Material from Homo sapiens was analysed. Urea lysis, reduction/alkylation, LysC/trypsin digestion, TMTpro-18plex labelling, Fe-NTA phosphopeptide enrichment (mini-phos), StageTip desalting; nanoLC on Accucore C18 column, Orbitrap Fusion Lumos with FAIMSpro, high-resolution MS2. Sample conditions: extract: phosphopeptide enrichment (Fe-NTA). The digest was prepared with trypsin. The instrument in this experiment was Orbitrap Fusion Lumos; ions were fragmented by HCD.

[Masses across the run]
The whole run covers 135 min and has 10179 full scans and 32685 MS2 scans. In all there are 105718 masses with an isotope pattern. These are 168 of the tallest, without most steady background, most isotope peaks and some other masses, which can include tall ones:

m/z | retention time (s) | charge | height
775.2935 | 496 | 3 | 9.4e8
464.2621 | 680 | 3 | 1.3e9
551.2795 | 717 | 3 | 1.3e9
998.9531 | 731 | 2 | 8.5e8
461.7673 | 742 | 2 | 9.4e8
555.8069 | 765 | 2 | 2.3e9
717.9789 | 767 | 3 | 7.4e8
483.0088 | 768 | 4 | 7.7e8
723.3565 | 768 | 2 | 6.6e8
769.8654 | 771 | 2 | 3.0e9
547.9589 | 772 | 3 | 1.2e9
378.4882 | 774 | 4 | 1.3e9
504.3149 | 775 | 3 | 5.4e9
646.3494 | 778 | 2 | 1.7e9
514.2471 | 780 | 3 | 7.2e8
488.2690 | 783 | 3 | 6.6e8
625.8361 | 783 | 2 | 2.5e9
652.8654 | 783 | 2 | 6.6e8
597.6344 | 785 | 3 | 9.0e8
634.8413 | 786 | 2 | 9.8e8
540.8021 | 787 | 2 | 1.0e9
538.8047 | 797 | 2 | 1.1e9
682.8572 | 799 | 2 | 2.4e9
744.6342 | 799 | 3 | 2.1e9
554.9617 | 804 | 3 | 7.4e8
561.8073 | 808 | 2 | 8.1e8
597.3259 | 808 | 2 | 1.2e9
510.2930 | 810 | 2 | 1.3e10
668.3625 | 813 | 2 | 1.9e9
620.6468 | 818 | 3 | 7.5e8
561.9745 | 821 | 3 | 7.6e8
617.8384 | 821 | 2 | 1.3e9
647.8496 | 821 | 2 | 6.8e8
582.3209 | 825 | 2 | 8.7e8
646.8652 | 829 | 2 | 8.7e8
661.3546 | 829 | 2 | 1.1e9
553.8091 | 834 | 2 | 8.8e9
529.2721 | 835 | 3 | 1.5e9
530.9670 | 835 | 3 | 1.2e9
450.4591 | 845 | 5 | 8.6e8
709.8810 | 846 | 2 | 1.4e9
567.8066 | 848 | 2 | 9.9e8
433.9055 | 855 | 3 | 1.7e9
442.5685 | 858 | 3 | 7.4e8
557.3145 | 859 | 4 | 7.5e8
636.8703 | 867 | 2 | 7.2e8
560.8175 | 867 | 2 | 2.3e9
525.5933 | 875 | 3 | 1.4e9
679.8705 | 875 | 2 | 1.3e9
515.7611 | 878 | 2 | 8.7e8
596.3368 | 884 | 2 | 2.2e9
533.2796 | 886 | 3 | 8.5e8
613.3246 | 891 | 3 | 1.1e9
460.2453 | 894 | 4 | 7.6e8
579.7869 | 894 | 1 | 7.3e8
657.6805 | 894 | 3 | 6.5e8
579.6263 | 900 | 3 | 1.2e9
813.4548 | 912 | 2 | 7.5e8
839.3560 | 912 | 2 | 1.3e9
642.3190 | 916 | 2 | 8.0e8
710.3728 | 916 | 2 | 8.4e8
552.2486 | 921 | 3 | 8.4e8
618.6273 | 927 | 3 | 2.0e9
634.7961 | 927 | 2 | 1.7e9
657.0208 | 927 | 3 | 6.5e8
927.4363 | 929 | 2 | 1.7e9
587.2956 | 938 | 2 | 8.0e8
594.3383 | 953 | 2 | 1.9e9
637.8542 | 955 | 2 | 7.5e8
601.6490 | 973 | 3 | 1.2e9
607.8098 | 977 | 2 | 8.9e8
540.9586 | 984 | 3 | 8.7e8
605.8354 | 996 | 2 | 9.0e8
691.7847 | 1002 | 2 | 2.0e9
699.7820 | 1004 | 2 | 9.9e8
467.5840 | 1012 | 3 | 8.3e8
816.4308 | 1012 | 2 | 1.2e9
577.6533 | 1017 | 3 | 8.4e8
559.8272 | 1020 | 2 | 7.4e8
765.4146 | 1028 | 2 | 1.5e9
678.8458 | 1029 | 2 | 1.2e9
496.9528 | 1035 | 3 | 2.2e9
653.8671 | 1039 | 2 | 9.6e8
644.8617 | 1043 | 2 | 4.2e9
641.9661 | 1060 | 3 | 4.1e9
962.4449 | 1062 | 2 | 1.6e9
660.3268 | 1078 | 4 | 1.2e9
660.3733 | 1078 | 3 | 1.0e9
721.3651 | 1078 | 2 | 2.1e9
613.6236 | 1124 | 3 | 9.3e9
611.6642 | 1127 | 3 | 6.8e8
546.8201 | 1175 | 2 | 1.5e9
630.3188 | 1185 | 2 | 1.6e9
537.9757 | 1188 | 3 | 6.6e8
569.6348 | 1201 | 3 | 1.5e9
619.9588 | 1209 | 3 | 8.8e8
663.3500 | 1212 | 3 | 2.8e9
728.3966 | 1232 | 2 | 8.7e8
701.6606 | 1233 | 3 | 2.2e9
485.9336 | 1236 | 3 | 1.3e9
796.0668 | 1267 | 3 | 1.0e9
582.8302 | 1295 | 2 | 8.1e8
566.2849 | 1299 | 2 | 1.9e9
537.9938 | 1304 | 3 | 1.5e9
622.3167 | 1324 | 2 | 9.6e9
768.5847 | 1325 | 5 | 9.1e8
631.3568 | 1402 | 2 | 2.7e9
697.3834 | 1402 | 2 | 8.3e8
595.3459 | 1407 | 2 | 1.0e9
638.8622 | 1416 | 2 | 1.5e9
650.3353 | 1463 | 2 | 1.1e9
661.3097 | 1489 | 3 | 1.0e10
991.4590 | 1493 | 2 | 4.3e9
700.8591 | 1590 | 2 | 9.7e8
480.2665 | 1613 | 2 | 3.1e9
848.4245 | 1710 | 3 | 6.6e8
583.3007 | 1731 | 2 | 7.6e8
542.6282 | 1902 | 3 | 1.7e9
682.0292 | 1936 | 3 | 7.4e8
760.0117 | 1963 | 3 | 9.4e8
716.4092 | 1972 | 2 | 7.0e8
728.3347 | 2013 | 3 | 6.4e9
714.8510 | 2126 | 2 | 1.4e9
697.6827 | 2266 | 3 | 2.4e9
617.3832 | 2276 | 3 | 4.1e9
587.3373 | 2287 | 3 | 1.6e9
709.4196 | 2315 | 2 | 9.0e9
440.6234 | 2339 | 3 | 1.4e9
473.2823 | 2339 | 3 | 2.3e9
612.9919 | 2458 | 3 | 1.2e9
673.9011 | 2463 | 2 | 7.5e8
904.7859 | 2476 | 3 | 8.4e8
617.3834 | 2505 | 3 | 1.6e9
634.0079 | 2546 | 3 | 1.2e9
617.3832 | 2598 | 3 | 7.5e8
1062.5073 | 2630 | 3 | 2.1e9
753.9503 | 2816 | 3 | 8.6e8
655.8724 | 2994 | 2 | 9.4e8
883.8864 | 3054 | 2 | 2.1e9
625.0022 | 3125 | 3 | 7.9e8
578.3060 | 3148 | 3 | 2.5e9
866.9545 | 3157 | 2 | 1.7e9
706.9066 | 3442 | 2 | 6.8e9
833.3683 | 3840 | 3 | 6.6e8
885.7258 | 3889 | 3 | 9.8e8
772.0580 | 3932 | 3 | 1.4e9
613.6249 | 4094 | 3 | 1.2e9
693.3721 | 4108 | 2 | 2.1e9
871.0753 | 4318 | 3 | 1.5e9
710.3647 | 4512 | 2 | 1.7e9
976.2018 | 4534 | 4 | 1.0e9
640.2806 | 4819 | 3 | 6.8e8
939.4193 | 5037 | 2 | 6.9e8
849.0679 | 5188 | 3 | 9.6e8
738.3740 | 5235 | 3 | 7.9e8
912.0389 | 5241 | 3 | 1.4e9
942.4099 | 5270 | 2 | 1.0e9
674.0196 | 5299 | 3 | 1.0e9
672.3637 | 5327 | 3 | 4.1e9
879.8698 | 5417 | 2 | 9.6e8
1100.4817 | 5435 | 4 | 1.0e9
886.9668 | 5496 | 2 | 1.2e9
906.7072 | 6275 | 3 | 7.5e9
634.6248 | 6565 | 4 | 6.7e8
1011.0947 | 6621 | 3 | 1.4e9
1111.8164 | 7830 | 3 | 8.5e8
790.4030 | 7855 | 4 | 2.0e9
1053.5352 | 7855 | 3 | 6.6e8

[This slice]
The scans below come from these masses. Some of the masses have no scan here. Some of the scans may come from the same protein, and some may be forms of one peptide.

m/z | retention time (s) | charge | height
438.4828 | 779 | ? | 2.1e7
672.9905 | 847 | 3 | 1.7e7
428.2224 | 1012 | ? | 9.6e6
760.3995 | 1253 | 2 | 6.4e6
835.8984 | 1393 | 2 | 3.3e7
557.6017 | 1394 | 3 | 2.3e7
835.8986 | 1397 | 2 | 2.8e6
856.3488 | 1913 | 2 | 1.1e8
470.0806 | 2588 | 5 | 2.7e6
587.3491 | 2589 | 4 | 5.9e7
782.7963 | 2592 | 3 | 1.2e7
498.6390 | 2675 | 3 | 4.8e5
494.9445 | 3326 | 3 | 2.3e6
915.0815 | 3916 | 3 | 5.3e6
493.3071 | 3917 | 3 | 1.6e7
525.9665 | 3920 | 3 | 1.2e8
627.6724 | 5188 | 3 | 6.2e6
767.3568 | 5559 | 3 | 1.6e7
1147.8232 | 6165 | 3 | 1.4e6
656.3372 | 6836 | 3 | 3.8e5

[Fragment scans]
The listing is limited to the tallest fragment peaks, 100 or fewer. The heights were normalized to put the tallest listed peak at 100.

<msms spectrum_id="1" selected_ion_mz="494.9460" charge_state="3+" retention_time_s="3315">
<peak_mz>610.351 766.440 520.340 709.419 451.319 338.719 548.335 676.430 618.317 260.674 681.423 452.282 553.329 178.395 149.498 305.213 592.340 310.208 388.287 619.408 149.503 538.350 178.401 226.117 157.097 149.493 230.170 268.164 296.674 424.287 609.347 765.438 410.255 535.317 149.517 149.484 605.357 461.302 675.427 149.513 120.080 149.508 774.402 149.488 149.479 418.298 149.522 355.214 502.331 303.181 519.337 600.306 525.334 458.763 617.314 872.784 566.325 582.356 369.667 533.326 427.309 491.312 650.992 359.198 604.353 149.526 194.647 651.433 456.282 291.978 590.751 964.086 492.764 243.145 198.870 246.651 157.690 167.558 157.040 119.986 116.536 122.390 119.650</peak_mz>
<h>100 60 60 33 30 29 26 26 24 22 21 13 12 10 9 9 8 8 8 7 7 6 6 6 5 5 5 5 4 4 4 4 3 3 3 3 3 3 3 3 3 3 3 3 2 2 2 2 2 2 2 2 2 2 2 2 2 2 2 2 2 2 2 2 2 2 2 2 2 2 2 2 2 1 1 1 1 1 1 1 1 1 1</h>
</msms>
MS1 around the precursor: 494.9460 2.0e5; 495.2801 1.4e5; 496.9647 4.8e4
First choice: (tmtpro)-FTGVGVS(ph)K(tmtpro) (prob. 99%)
From: Serine/threonine-protein kinase tousled-like 2 (TLK2, Q86UE8)
What each peak is:
| m/z | ion |
|---|---|
| 120.080 | immonium F |
| 157.097 | int. GV |
| 260.674 | y2-H3PO4++ |
| 305.213 | cleaved tag |
| 310.208 | y3-H3PO4++ |
| 338.719 | y4-H3PO4++ |
| 359.198 | y3++ |
| 424.287 | a1 |
| 451.319 | y1 |
| 452.282 | b1 |
| 520.340 | y2-H3PO4 |
| 525.334 | a2 |
| 535.317 | b2-H2O |
| 553.329 | b2 |
| 582.356 | a3 |
| 592.340 | b3-H2O |
| 600.306 | y2-H2O |
| 610.351 | b3 |
| 618.317 | y2 |
| 619.408 | y3-H3PO4 |
| 676.430 | y4-H3PO4 |
| 681.423 | a4 |
| 709.419 | b4 |
| 766.440 | b5 |
| 774.402 | y4 |

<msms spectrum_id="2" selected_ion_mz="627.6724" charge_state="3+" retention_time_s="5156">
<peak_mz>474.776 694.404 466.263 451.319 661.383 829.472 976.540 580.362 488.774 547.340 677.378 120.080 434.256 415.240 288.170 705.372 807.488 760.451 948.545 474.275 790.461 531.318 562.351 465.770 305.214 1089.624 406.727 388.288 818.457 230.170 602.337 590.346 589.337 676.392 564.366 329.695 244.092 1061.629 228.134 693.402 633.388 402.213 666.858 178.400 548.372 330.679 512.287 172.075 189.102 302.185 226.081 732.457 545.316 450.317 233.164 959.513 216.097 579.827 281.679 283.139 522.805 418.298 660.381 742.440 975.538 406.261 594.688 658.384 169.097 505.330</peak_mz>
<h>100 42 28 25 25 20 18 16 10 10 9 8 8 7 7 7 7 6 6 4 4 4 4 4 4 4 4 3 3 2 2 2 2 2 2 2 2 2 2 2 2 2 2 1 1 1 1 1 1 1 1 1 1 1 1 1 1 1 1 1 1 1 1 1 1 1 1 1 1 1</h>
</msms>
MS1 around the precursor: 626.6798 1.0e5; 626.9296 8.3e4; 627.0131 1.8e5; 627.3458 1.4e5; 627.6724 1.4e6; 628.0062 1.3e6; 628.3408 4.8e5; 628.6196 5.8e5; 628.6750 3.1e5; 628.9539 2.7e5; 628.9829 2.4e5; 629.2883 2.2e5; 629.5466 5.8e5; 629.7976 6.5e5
First choice: (tmtpro)-ELNVS(ph)FINEK(tmtpro) (prob. 99%)
From: Choline-phosphate cytidylyltransferase A (PCYT1A, P49585) (or a close relative)
What each peak is:
| m/z | ion |
|---|---|
| 120.080 | immonium F |
| 216.097 | int. NE-CO |
| 226.081 | int. NE-H2O |
| 228.134 | int. LN |
| 244.092 | int. NE |
| 281.679 | y2-H2O++ |
| 305.214 | cleaved tag |
| 406.261 | a1 |
| 434.256 | b1 |
| 451.319 | y1 |
| 512.287 | y6-H3PO4++ |
| 547.340 | b2 |
| 562.351 | y2-H2O |
| 580.362 | y2 |
| 633.388 | a3 |
| 661.383 | b3 |
| 676.392 | y3-H2O |
| 677.378 | y3-NH3 |
| 694.404 | y3 |
| 732.457 | a4 |
| 742.440 | b4-H2O |
| 760.451 | b4 |
| 790.461 | y4-NH3 |
| 807.488 | y4 |
| 829.472 | b5-H3PO4 |
| 976.540 | b6-H3PO4 |
| 1089.624 | b7-H3PO4 |

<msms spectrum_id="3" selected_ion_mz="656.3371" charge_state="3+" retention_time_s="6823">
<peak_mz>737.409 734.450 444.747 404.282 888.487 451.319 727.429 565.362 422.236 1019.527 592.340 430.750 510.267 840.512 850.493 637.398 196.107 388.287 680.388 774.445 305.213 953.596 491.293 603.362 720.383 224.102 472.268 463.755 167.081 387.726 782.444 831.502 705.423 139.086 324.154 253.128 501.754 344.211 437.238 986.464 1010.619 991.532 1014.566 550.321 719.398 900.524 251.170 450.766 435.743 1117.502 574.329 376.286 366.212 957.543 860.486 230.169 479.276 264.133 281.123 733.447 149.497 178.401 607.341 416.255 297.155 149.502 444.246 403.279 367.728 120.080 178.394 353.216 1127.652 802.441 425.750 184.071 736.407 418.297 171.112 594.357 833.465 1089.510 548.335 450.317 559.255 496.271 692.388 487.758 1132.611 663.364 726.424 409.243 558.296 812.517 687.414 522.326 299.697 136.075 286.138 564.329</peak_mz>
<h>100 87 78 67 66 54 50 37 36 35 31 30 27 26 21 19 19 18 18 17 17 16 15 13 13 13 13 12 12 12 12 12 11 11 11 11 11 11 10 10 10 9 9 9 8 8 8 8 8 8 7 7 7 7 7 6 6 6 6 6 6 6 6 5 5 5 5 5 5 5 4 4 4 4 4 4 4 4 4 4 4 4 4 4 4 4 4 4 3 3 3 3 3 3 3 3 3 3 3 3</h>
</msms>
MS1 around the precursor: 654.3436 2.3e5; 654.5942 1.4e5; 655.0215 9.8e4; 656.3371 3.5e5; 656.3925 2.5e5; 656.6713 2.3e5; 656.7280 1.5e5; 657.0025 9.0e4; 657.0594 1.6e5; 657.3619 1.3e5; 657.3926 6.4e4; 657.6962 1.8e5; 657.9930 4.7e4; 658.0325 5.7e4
First choice: (tmtpro)-WTLS(ph)NMLGDNK(tmtpro) (prob. 99%)
From: Charged multivesicular body protein 7 (CHMP7, Q8WUX9)
What each peak is:
| m/z | ion |
|---|---|
| 286.138 | int. LGD |
| 305.213 | cleaved tag |
| 425.750 | y5++ |
| 451.319 | y1 |
| 491.293 | b1 |
| 548.335 | y2-NH3 |
| 565.362 | y2 |
| 574.329 | b2-H2O |
| 592.340 | b2 |
| 663.364 | y3-NH3 |
| 680.388 | y3 |
| 687.414 | b3-H2O |
| 705.423 | b3 |
| 719.398 | y4-H2O |
| 720.383 | y4-NH3 |
| 737.409 | y4 |
| 774.445 | b4-H3PO4 |
| 833.465 | y5-NH3 |
| 850.493 | y5 |
| 888.487 | b5-H3PO4 |
| 986.464 | b5 |
| 1019.527 | b6-H3PO4 |
| 1089.510 | a6 |
| 1117.502 | b6 |
| 1132.611 | b7-H3PO4 |

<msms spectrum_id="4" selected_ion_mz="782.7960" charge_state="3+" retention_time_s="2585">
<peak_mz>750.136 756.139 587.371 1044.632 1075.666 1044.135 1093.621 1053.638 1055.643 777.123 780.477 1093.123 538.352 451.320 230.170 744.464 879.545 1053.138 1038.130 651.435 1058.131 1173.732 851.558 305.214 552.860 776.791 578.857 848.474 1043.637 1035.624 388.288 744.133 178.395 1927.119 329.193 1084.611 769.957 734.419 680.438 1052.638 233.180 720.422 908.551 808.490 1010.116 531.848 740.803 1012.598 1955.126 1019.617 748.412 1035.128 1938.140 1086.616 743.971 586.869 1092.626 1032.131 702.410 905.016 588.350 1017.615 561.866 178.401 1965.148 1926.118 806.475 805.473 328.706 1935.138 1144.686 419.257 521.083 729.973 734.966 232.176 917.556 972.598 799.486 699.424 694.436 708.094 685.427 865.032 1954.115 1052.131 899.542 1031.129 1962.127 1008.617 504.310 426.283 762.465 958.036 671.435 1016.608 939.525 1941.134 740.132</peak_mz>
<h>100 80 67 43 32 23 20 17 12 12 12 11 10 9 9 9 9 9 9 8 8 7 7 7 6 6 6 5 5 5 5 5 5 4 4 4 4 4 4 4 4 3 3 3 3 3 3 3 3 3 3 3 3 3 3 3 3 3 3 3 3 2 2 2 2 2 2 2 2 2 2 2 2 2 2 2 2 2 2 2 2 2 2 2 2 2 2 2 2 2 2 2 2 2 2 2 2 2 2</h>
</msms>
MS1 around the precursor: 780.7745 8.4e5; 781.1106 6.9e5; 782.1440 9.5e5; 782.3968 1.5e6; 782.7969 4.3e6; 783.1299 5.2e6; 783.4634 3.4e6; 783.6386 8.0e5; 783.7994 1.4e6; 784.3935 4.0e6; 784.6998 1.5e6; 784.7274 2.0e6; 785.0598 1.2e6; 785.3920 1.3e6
First choice: (tmtpro)-NK(tmtpro)PRS(ph)PVVELSK(tmtpro) (prob. 99%)
From: Beta-adrenergic receptor kinase 1 (GRK2, P25098)
What each peak is:
| m/z | ion |
|---|---|
| 305.214 | cleaved tag |
| 419.257 | b1 |
| 426.283 | b2++ |
| 451.320 | y1 |
| 538.352 | y2 |
| 552.860 | b4++ |
| 587.371 | b5-H3PO4++ |
| 651.435 | y3 |
| 685.427 | b7-H3PO4++ |
| 699.424 | y10-H3PO4++ |
| 734.419 | b7++ |
| 734.966 | b8-H3PO4++ |
| 748.412 | y10++ |
| 750.136 | p-H3PO4+++ |
| 762.465 | y4-H2O |
| 776.791 | p-H2O+++ |
| 777.123 | p-NH3+++ |
| 780.477 | y4 |
| 799.486 | b9-H3PO4++ |
| 848.474 | b9++ |
| 851.558 | b2 |
| 879.545 | y5 |
| 899.542 | b11-H3PO4++ |
| 905.016 | b10++ |
| 939.525 | b11-H2O++ |
| 1075.666 | y7 |
| 1144.686 | y8-H3PO4 |
| 1173.732 | b5-H3PO4 |

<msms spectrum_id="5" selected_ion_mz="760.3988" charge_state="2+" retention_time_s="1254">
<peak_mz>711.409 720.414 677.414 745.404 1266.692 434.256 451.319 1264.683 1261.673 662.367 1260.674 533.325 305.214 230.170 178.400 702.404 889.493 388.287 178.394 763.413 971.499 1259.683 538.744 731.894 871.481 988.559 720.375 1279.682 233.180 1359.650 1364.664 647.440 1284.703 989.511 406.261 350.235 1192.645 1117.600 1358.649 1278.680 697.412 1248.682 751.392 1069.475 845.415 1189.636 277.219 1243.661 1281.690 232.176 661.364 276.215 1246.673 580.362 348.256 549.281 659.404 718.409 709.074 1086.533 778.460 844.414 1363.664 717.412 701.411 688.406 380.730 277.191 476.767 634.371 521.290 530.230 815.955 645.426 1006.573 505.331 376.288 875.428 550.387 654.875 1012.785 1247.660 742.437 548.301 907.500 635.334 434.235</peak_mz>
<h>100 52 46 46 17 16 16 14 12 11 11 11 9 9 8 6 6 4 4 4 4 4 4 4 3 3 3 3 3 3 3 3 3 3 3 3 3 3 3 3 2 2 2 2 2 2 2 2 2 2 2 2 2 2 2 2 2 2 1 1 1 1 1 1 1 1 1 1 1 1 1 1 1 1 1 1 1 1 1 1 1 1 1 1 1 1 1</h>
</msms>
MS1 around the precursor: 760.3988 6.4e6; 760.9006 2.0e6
First choice: (tmtpro)-EVET(ph)PEK(tmtpro) (prob. 99%)
From: Serine/threonine-protein kinase tousled-like 2 (TLK2, Q86UE8)
What each peak is:
| m/z | ion |
|---|---|
| 305.214 | cleaved tag |
| 380.730 | y4-H3PO4++ |
| 406.261 | a1 |
| 434.256 | b1 |
| 451.319 | y1 |
| 505.331 | a2 |
| 533.325 | b2 |
| 580.362 | y2 |
| 634.371 | a3 |
| 659.404 | y3-H2O |
| 662.367 | b3 |
| 677.414 | y3 |
| 711.409 | p-H3PO4++ |
| 745.404 | b4-H3PO4 |
| 751.392 | p-H2O++ |
| 889.493 | y5-H3PO4 |
| 971.499 | b6-H3PO4 |
| 988.559 | y6-H3PO4 |
| 1069.475 | b6 |
| 1086.533 | y6 |

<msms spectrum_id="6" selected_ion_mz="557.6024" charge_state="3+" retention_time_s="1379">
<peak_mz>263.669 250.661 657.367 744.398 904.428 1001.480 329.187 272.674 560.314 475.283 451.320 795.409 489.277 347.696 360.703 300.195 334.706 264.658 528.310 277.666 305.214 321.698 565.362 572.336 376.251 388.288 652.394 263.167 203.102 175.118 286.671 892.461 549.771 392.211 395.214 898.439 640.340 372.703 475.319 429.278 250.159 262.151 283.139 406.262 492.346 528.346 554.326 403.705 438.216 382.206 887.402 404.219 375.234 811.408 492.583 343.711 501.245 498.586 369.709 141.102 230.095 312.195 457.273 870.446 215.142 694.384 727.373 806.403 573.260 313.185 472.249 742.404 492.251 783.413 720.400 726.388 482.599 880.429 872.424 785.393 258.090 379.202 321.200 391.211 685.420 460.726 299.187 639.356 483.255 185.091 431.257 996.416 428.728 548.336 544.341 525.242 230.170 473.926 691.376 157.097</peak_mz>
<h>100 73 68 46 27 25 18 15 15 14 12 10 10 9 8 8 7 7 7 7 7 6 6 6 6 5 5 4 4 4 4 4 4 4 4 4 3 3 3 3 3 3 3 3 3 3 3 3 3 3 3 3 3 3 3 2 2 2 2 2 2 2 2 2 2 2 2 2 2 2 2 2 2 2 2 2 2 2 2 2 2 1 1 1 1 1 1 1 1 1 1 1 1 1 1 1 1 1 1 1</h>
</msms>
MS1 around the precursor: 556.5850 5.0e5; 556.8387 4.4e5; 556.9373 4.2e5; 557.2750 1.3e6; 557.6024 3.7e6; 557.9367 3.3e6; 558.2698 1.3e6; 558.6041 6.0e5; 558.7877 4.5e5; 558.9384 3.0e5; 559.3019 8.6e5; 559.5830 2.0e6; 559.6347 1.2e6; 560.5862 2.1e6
First choice: (tmtpro)-TS(ph)PPC(cam)SPANLSR (prob. 98%)
From: Choline-phosphate cytidylyltransferase A (PCYT1A, P49585)
What each peak is:
| m/z | ion |
|---|---|
| 175.118 | y1 |
| 262.151 | y2 |
| 283.139 | int. PAN |
| 305.214 | cleaved tag |
| 329.187 | y6++ |
| 372.703 | y7++ |
| 375.234 | y3 |
| 406.262 | b1 |
| 472.249 | y4-NH3 |
| 475.283 | b2-H3PO4 |
| 483.255 | int. PANLS |
| 489.277 | y4 |
| 501.245 | y9++ |
| 549.771 | y10++ |
| 560.314 | y5 |
| 572.336 | b3-H3PO4 |
| 573.260 | b2 |
| 639.356 | y6-H2O |
| 640.340 | y6-NH3 |
| 657.367 | y6 |
| 726.388 | y7-H2O |
| 727.373 | y7-NH3 |
| 744.398 | y7 |
| 887.402 | y8-NH3 |
| 904.428 | y8 |
| 996.416 | b6-H2O |
| 1001.480 | y9 |

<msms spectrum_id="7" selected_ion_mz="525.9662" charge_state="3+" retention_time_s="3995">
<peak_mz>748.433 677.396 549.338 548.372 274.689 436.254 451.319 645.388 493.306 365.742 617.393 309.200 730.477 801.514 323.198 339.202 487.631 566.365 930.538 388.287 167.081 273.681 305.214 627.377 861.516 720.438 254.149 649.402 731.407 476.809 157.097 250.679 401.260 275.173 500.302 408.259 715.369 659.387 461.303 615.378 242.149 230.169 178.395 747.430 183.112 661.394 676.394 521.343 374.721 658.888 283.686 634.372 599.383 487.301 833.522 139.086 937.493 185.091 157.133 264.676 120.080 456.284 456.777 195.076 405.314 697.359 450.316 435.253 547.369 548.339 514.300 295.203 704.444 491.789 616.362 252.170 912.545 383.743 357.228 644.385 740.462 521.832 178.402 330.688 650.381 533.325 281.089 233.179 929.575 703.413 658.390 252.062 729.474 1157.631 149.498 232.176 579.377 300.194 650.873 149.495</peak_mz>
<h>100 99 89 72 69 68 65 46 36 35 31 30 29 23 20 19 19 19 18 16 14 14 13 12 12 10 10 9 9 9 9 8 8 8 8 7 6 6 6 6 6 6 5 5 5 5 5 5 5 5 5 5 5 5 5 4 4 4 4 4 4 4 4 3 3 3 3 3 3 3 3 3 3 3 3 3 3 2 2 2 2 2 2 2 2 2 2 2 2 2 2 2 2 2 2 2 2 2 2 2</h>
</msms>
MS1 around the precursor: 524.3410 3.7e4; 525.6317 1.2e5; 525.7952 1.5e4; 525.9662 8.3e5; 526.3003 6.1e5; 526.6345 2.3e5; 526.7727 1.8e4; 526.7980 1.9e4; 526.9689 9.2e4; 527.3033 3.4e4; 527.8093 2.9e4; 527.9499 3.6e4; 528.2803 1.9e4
First choice: (tmtpro)-MLQAIS(ph)PK(tmtpro) (prob. 70%); (tmtpro)-MLQALS(ph)PK(tmtpro) (prob. 25%)
Mass alone cannot separate the I and L versions.
From: Choline-phosphate cytidylyltransferase A (PCYT1A, P49585) (or a close relative)
What each peak is (top candidate):
| m/z | ion |
|---|---|
| 242.149 | int. LQ |
| 274.689 | y2++ |
| 281.089 | int. IS(ph) |
| 305.214 | cleaved tag |
| 309.200 | y3-H3PO4++ |
| 365.742 | y4-H3PO4++ |
| 401.260 | y5-H3PO4++ |
| 408.259 | a1 |
| 436.254 | b1 |
| 451.319 | y1 |
| 493.306 | p-H3PO4+++ |
| 521.343 | a2 |
| 521.832 | y7-H3PO4++ |
| 548.372 | y2 |
| 549.338 | b2 |
| 617.393 | y3-H3PO4 |
| 649.402 | a3 |
| 659.387 | b3-H2O |
| 677.396 | b3 |
| 697.359 | y3-H2O |
| 715.369 | y3 |
| 720.438 | a4 |
| 730.477 | y4-H3PO4 |
| 731.407 | b4-NH3 |
| 748.433 | b4 |
| 801.514 | y5-H3PO4 |
| 833.522 | a5 |
| 861.516 | b5 |
| 929.575 | y6-H3PO4 |
| 930.538 | b6-H3PO4 |

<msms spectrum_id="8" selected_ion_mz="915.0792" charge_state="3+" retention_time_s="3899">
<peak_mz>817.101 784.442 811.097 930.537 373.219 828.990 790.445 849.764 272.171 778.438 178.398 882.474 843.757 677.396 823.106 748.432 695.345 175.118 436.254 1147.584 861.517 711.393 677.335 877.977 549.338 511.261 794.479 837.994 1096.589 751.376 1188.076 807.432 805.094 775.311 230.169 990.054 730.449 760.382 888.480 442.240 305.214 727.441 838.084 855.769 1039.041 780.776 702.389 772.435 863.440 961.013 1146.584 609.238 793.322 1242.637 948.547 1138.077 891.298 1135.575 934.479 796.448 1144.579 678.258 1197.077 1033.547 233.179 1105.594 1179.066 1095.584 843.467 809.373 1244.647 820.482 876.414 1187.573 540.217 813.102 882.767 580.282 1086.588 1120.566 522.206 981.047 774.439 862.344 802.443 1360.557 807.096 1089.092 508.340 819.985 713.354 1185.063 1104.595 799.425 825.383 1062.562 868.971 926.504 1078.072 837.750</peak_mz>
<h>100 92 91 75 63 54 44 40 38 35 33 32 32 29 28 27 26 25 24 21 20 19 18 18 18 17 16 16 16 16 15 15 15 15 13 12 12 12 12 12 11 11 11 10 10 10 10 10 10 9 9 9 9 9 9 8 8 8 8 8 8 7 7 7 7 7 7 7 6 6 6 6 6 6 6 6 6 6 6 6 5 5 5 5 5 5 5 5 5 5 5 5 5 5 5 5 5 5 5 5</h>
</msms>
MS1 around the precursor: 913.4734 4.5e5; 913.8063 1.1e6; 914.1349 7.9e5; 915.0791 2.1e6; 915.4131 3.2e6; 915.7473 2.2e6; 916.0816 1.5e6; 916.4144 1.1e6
First choice: (tmtpro)-MLQAIS(ph)PK(tmtpro)QS(ph)PSS(ph)S(ph)PTR (prob. 95%)
From: Choline-phosphate cytidylyltransferase A (PCYT1A, P49585)
What each peak is:
| m/z | ion |
|---|---|
| 175.118 | y1 |
| 305.214 | cleaved tag |
| 373.219 | y3 |
| 436.254 | b1 |
| 442.240 | y4-H3PO4 |
| 522.206 | y4-H2O |
| 540.217 | y4 |
| 549.338 | b2 |
| 609.238 | y5-H3PO4 |
| 677.396 | b3 |
| 730.449 | b8-H3PO4++ |
| 748.432 | b4 |
| 793.322 | y7-H3PO4 |
| 794.479 | b9-H3PO4++ |
| 809.373 | y11-H3PO4++ |
| 843.467 | b9++ |
| 861.517 | b5 |
| 877.977 | b10-H3PO4++ |
| 891.298 | y7 |
| 926.504 | b11-H3PO4++ |
| 930.537 | b6-H3PO4 |

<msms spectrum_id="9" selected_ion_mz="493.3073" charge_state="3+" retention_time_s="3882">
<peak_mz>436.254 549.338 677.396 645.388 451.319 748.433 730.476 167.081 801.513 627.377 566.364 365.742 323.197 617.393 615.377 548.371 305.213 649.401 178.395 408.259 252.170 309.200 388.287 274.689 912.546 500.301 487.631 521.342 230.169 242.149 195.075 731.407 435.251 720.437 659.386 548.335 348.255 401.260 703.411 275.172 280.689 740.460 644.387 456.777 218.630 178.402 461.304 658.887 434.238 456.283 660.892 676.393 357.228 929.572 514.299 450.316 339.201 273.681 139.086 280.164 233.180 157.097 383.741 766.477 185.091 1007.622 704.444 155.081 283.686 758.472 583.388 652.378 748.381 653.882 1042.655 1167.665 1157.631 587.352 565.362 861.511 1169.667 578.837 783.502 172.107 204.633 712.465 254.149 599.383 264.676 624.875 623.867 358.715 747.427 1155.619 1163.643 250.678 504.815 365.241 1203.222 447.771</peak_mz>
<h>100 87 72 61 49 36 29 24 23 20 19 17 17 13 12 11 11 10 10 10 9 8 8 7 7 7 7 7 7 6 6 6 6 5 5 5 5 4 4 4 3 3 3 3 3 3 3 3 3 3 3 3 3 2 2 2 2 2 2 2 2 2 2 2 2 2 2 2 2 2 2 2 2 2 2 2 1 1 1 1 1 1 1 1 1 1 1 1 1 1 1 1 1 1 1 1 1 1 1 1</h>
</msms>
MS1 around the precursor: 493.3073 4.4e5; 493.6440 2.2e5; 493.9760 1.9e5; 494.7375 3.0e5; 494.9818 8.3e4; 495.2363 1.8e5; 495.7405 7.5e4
Compared with scan 8, this peptide measures about 1265.32 Da lighter. The peaks in common include that scan's b1, b2, b3, b4 and b5.
First choice: (tmtpro)-MLQAIS(-h2o)PK(tmtpro) (prob. 80%); (tmtpro)-MLQALS(-h2o)PK(tmtpro) (prob. 10%)
Mass alone cannot separate the I and L versions.
From: Choline-phosphate cytidylyltransferase A (PCYT1A, P49585) (or a close relative)
What each peak is (top candidate):
| m/z | ion |
|---|---|
| 139.086 | int. S(-h2o)P-CO |
| 167.081 | int. S(-h2o)P |
| 242.149 | int. LQ |
| 254.149 | int. AIS(-h2o) |
| 274.689 | y2++ |
| 280.164 | int. IS(-h2o)P |
| 305.213 | cleaved tag |
| 309.200 | y3++ |
| 357.228 | y4-NH3++ |
| 365.742 | y4++ |
| 401.260 | y5++ |
| 408.259 | a1 |
| 436.254 | b1 |
| 451.319 | y1 |
| 456.283 | y6-H2O++ |
| 456.777 | y6-NH3++ |
| 487.631 | p-NH3+++ |
| 521.342 | a2 |
| 548.371 | y2 |
| 549.338 | b2 |
| 599.383 | y3-H2O |
| 617.393 | y3 |
| 649.401 | a3 |
| 659.386 | b3-H2O |
| 677.396 | b3 |
| 712.465 | y4-H2O |
| 720.437 | a4 |
| 730.476 | y4 |
| 731.407 | b4-NH3 |
| 748.433 | b4 |
| 783.502 | y5-H2O |
| 801.513 | y5 |
| 861.511 | b5 |
| 929.572 | y6 |
| 1042.655 | y7 |

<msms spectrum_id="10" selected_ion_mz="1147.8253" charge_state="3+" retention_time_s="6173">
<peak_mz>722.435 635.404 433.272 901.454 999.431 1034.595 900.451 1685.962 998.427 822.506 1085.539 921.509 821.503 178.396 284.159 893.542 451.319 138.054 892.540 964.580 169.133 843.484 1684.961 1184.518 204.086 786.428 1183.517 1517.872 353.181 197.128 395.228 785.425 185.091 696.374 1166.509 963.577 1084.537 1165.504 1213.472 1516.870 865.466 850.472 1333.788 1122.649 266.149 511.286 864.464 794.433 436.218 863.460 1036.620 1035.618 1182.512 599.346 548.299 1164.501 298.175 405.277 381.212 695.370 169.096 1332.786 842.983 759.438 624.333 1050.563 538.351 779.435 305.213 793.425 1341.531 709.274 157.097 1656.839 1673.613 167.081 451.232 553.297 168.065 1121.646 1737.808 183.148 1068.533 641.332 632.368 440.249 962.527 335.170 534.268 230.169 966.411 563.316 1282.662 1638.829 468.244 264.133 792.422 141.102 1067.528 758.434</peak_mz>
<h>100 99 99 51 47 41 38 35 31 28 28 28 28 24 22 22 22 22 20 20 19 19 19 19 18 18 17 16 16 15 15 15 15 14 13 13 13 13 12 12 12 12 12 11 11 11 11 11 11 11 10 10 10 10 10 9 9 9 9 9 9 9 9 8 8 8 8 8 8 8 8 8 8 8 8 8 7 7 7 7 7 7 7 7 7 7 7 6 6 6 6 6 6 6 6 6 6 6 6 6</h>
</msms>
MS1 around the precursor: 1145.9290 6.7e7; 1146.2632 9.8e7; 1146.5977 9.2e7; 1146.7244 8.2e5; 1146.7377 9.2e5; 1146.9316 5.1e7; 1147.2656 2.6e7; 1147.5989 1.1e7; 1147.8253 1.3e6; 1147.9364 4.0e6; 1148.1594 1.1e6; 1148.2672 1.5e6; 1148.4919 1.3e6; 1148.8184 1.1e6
First choice: (tmtpro)-SSS(ph)PPSLLDQLQMGC(cam)DGASC(cam)GSLNMEC(cam)R (prob. 40%); (tmtpro)-SS(ph)SPPSLLDQLQMGC(cam)DGASC(cam)GSLNMEC(cam)R (prob. 5%); (tmtpro)-SSSPPS(ph)LLDQLQMGC(cam)DGASC(cam)GSLNMEC(cam)R (prob. 5%)
The fragments leave the site open.
From: Peroxisome proliferator-activated receptor delta (PPARD, Q03181), if the peptide is right
What each peak is (top candidate):
| m/z | ion |
|---|---|
| 305.213 | cleaved tag |
| 548.299 | b3-H3PO4 |
| 709.274 | y5 |
| 966.411 | y8 |
| 1213.472 | y10 |
| 1341.531 | y12 |
| 1673.613 | y15 |

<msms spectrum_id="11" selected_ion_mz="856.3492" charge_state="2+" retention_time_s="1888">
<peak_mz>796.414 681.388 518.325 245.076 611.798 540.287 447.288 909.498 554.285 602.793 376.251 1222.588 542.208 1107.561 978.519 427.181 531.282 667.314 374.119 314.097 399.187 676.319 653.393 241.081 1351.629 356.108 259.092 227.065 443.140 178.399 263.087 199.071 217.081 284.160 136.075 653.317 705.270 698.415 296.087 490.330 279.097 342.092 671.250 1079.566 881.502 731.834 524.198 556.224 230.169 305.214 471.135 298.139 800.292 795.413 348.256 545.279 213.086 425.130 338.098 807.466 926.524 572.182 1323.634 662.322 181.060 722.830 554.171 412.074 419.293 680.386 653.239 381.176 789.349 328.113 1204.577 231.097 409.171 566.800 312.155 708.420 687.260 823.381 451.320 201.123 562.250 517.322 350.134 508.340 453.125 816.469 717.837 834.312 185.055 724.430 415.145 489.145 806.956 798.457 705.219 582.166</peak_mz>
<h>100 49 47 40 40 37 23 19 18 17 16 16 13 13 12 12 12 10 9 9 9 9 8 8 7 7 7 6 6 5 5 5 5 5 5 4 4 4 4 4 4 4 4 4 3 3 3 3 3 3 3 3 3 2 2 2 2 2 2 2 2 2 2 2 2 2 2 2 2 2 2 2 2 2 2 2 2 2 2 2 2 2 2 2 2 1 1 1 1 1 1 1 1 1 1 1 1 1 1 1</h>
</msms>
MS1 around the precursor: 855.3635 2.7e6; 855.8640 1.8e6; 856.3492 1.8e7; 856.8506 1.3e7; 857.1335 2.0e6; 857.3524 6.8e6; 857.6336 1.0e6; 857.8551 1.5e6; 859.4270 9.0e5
First choice: (tmtpro)-AAAYDIS(ph)EDEED (prob. 99%)
From: Choline-phosphate cytidylyltransferase A (PCYT1A, P49585)
What each peak is:
| m/z | ion |
|---|---|
| 136.075 | immonium Y |
| 231.097 | int. EE-CO |
| 241.081 | int. EE-H2O |
| 245.076 | y2-H2O |
| 259.092 | int. EE |
| 263.087 | y2 |
| 279.097 | int. YD |
| 305.214 | cleaved tag |
| 348.256 | a1 |
| 350.134 | int. AYD |
| 374.119 | y3-H2O |
| 376.251 | b1 |
| 412.074 | int. S(ph)ED |
| 419.293 | a2 |
| 447.288 | b2 |
| 489.145 | y4-H2O |
| 490.330 | a3 |
| 518.325 | b3 |
| 653.393 | a4 |
| 681.388 | b4 |
| 705.219 | y6-H3PO4 |
| 796.414 | b5 |
| 881.502 | a6 |
| 909.498 | b6 |
| 978.519 | b7-H3PO4 |
| 1107.561 | b8-H3PO4 |
| 1222.588 | b9-H3PO4 |
| 1351.629 | b10-H3PO4 |

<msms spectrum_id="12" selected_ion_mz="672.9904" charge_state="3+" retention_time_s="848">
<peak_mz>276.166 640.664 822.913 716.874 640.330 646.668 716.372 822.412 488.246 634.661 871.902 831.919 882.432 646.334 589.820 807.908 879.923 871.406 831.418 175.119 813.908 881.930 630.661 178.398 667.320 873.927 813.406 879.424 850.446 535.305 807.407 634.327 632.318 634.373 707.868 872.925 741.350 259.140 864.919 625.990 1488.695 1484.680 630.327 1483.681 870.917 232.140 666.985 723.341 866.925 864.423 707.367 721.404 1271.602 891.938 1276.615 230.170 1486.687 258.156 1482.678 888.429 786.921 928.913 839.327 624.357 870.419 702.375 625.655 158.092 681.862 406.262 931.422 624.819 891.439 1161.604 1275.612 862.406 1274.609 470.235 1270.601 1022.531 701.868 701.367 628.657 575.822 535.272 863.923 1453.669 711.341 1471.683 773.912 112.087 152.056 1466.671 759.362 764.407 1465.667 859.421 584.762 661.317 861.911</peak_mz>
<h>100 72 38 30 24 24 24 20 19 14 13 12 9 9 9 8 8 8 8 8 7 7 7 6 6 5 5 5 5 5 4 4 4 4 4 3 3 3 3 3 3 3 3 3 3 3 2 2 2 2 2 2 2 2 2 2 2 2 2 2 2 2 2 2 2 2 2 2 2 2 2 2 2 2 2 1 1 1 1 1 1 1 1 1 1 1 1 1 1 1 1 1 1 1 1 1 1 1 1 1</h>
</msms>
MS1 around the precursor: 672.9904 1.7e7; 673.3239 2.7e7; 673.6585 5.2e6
First choice: (tmtpro)-TEVSETARPSS(ph)PDTR (prob. 98%)
From: Zinc finger BED domain-containing protein 4 (ZBED4, O75132)
What each peak is:
| m/z | ion |
|---|---|
| 112.087 | immonium R-NH3 |
| 158.092 | y1-NH3 |
| 175.119 | y1 |
| 258.156 | y2-H2O |
| 259.140 | y2-NH3 |
| 276.166 | y2 |
| 406.262 | b1 |
| 470.235 | y4-H2O |
| 488.246 | y4 |
| 535.272 | y10-H3PO4++ |
| 535.305 | b2 |
| 589.820 | b8++ |
| 634.373 | b3 |
| 640.330 | p-H3PO4+++ |
| 666.985 | p-H2O+++ |
| 667.320 | p-NH3+++ |
| 681.862 | b10++ |
| 716.372 | b11-H3PO4++ |
| 716.874 | b11-H3PO4++ M+1 |
| 721.404 | b4 |
| 741.350 | y7-H3PO4 |
| 822.412 | b13-H3PO4++ |
| 822.913 | b13-H3PO4++ M+1 |
| 839.327 | y7 |
| 850.446 | b5 |
| 871.406 | b13++ |
| 871.902 | b13++ M+1 |
| 1022.531 | b7 |
| 1161.604 | b8-NH3 |

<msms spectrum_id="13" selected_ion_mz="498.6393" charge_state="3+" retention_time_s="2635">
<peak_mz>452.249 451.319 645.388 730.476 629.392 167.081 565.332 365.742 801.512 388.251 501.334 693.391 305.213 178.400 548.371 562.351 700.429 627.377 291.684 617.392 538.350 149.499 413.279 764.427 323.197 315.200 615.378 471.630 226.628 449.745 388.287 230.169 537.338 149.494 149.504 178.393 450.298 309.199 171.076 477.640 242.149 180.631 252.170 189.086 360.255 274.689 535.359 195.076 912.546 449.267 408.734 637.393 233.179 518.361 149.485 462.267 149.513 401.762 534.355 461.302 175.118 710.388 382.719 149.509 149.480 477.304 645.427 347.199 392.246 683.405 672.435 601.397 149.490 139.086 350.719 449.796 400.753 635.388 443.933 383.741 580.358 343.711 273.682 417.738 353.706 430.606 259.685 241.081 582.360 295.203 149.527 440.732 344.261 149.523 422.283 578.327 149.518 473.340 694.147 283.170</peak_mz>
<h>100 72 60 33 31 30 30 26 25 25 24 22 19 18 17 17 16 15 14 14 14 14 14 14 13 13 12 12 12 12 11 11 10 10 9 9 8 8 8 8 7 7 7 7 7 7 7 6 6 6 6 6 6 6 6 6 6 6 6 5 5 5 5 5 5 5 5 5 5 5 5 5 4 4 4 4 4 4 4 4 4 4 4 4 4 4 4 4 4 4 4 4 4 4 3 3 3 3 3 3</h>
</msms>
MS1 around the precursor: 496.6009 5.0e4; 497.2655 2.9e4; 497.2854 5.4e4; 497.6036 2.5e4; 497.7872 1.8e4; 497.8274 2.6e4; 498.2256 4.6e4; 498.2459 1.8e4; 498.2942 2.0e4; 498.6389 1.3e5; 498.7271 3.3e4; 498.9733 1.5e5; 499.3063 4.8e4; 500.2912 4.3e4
First choice: (tmtpro)-M(ox)LQAIS(-h2o)PK(tmtpro) (prob. 80%); (tmtpro)-M(ox)LQALS(-h2o)PK(tmtpro) (prob. 10%)
Mass alone cannot separate the I and L versions.
From: Choline-phosphate cytidylyltransferase A (PCYT1A, P49585) (or a close relative)
What each peak is (top candidate):
| m/z | ion |
|---|---|
| 274.689 | y2++ |
| 305.213 | cleaved tag |
| 309.199 | y3++ |
| 365.742 | y4++ |
| 451.319 | y1 |
| 452.249 | b1 |
| 477.304 | p-CH4SO+++ |
| 477.640 | p-CH4SO+++ M+1 |
| 501.334 | b2-CH4SO |
| 537.338 | a2 |
| 548.371 | y2 |
| 565.332 | b2 |
| 617.392 | y3 |
| 629.392 | b3-CH4SO |
| 693.391 | b3 |
| 700.429 | b4-CH4SO |
| 730.476 | y4 |
| 764.427 | b4 |
| 801.512 | y5 |
| 912.546 | y6-NH3 |

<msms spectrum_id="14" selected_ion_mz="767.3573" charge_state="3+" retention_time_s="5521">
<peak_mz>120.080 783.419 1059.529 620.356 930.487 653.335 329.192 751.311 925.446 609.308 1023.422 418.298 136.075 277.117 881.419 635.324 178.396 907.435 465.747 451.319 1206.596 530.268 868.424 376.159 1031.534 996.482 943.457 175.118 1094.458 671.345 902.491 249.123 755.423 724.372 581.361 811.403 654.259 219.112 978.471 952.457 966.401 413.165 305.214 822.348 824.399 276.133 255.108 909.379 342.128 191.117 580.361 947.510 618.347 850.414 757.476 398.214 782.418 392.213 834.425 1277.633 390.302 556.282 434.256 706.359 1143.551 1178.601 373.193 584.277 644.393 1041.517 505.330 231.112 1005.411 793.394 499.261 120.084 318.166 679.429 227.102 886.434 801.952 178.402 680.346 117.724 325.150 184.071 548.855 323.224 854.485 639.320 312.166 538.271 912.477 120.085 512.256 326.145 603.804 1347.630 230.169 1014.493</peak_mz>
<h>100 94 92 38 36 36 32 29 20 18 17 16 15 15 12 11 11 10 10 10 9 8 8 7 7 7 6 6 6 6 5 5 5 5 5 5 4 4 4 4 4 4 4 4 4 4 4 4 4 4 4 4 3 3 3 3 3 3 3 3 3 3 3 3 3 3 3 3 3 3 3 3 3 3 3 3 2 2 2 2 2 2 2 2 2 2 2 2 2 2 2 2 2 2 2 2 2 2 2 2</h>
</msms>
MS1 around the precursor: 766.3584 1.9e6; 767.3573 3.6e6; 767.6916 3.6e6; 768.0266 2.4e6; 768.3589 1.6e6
First choice: (tmtpro)-ISDYFEFAGGSAPGTS(ph)PGR (prob. 95%)
From: Serine/threonine-protein kinase tousled-like 2 (TLK2, Q86UE8)
What each peak is:
| m/z | ion |
|---|---|
| 120.080 | immonium F |
| 136.075 | immonium Y |
| 175.118 | y1 |
| 191.117 | int. FA-CO |
| 219.112 | int. FA |
| 249.123 | int. FE-CO |
| 276.133 | int. FAG |
| 277.117 | int. FE |
| 305.214 | cleaved tag |
| 312.166 | y3-NH3 |
| 329.192 | y3 |
| 376.159 | y7++ |
| 390.302 | a1 |
| 398.214 | y4-H3PO4 |
| 418.298 | b1 |
| 499.261 | y5-H3PO4 |
| 505.330 | b2 |
| 556.282 | y6-H3PO4 |
| 620.356 | b3 |
| 653.335 | y7-H3PO4 |
| 654.259 | y6 |
| 724.372 | y8-H3PO4 |
| 751.311 | y7 |
| 755.423 | a4 |
| 783.419 | b4 |
| 811.403 | y9-H3PO4 |
| 822.348 | y8 |
| 868.424 | y10-H3PO4 |
| 902.491 | a5 |
| 909.379 | y9 |
| 912.477 | b5-H2O |
| 925.446 | y11-H3PO4 |
| 930.487 | b5 |
| 966.401 | y10 |
| 996.482 | y12-H3PO4 |
| 1005.411 | y11-H2O |
| 1023.422 | y11 |
| 1031.534 | a6 |
| 1041.517 | b6-H2O |
| 1059.529 | b6 |
| 1094.458 | y12 |
| 1143.551 | y13-H3PO4 |
| 1178.601 | a7 |
| 1206.596 | b7 |
| 1277.633 | b8 |

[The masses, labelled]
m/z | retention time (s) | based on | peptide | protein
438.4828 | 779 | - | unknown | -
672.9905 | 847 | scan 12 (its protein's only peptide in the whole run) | (tmtpro)-TEVSETARPSS(ph)PDTR | ZBED4 (rests on one peptide)
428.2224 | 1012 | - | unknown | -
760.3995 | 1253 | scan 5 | (tmtpro)-EVET(ph)PEK(tmtpro) | TLK2
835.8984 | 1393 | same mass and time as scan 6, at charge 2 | (tmtpro)-TS(ph)PPC(cam)SPANLSR | PCYT1A
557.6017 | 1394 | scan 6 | (tmtpro)-TS(ph)PPC(cam)SPANLSR | PCYT1A
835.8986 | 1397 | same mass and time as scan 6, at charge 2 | (tmtpro)-TS(ph)PPC(cam)SPANLSR | PCYT1A
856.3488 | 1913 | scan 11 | (tmtpro)-AAAYDIS(ph)EDEED | PCYT1A
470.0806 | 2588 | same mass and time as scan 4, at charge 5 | (tmtpro)-NK(tmtpro)PRS(ph)PVVELSK(tmtpro) | GRK2
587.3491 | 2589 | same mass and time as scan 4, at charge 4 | (tmtpro)-NK(tmtpro)PRS(ph)PVVELSK(tmtpro) | GRK2
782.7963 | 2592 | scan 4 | (tmtpro)-NK(tmtpro)PRS(ph)PVVELSK(tmtpro) | GRK2
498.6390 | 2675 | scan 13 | (tmtpro)-M(ox)LQAIS(-h2o)PK(tmtpro) (I or L uncertain) | PCYT1A (or a close relative)
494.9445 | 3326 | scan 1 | (tmtpro)-FTGVGVS(ph)K(tmtpro) | TLK2
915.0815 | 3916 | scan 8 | (tmtpro)-MLQAIS(ph)PK(tmtpro)QS(ph)PSS(ph)S(ph)PTR | PCYT1A
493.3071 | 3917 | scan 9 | (tmtpro)-MLQAIS(-h2o)PK(tmtpro) (I or L uncertain) | PCYT1A (or a close relative)
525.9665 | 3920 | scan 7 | (tmtpro)-MLQAIS(ph)PK(tmtpro) (I or L uncertain) | PCYT1A (or a close relative)
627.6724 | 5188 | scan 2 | (tmtpro)-ELNVS(ph)FINEK(tmtpro) | PCYT1A (or a close relative)
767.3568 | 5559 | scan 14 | (tmtpro)-ISDYFEFAGGSAPGTS(ph)PGR | TLK2
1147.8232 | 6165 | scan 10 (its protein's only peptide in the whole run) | (tmtpro)-SSS(ph)PPSLLDQLQMGC(cam)DGASC(cam)GSLNMEC(cam)R (only a guess) | PPARD, if the peptide is right (rests on one peptide)
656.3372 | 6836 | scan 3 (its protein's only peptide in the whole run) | (tmtpro)-WTLS(ph)NMLGDNK(tmtpro) | CHMP7 (rests on one peptide)

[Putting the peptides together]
- Scans 1, 5 and 14: 3 peptides of Serine/threonine-protein kinase tousled-like 2 (TLK2, Q86UE8). These scans cover residues 20-27, 49-55 and 84-102 of its 772 residues.
- Scans 2, 6, 7, 8, 9, 11 and 13: 5 peptides of Choline-phosphate cytidylyltransferase A (PCYT1A, P49585). These scans cover residues 229-238, 310-326, 342-353 and 356-367 of its 367 residues. 2 of the peptides could also come from a close relative.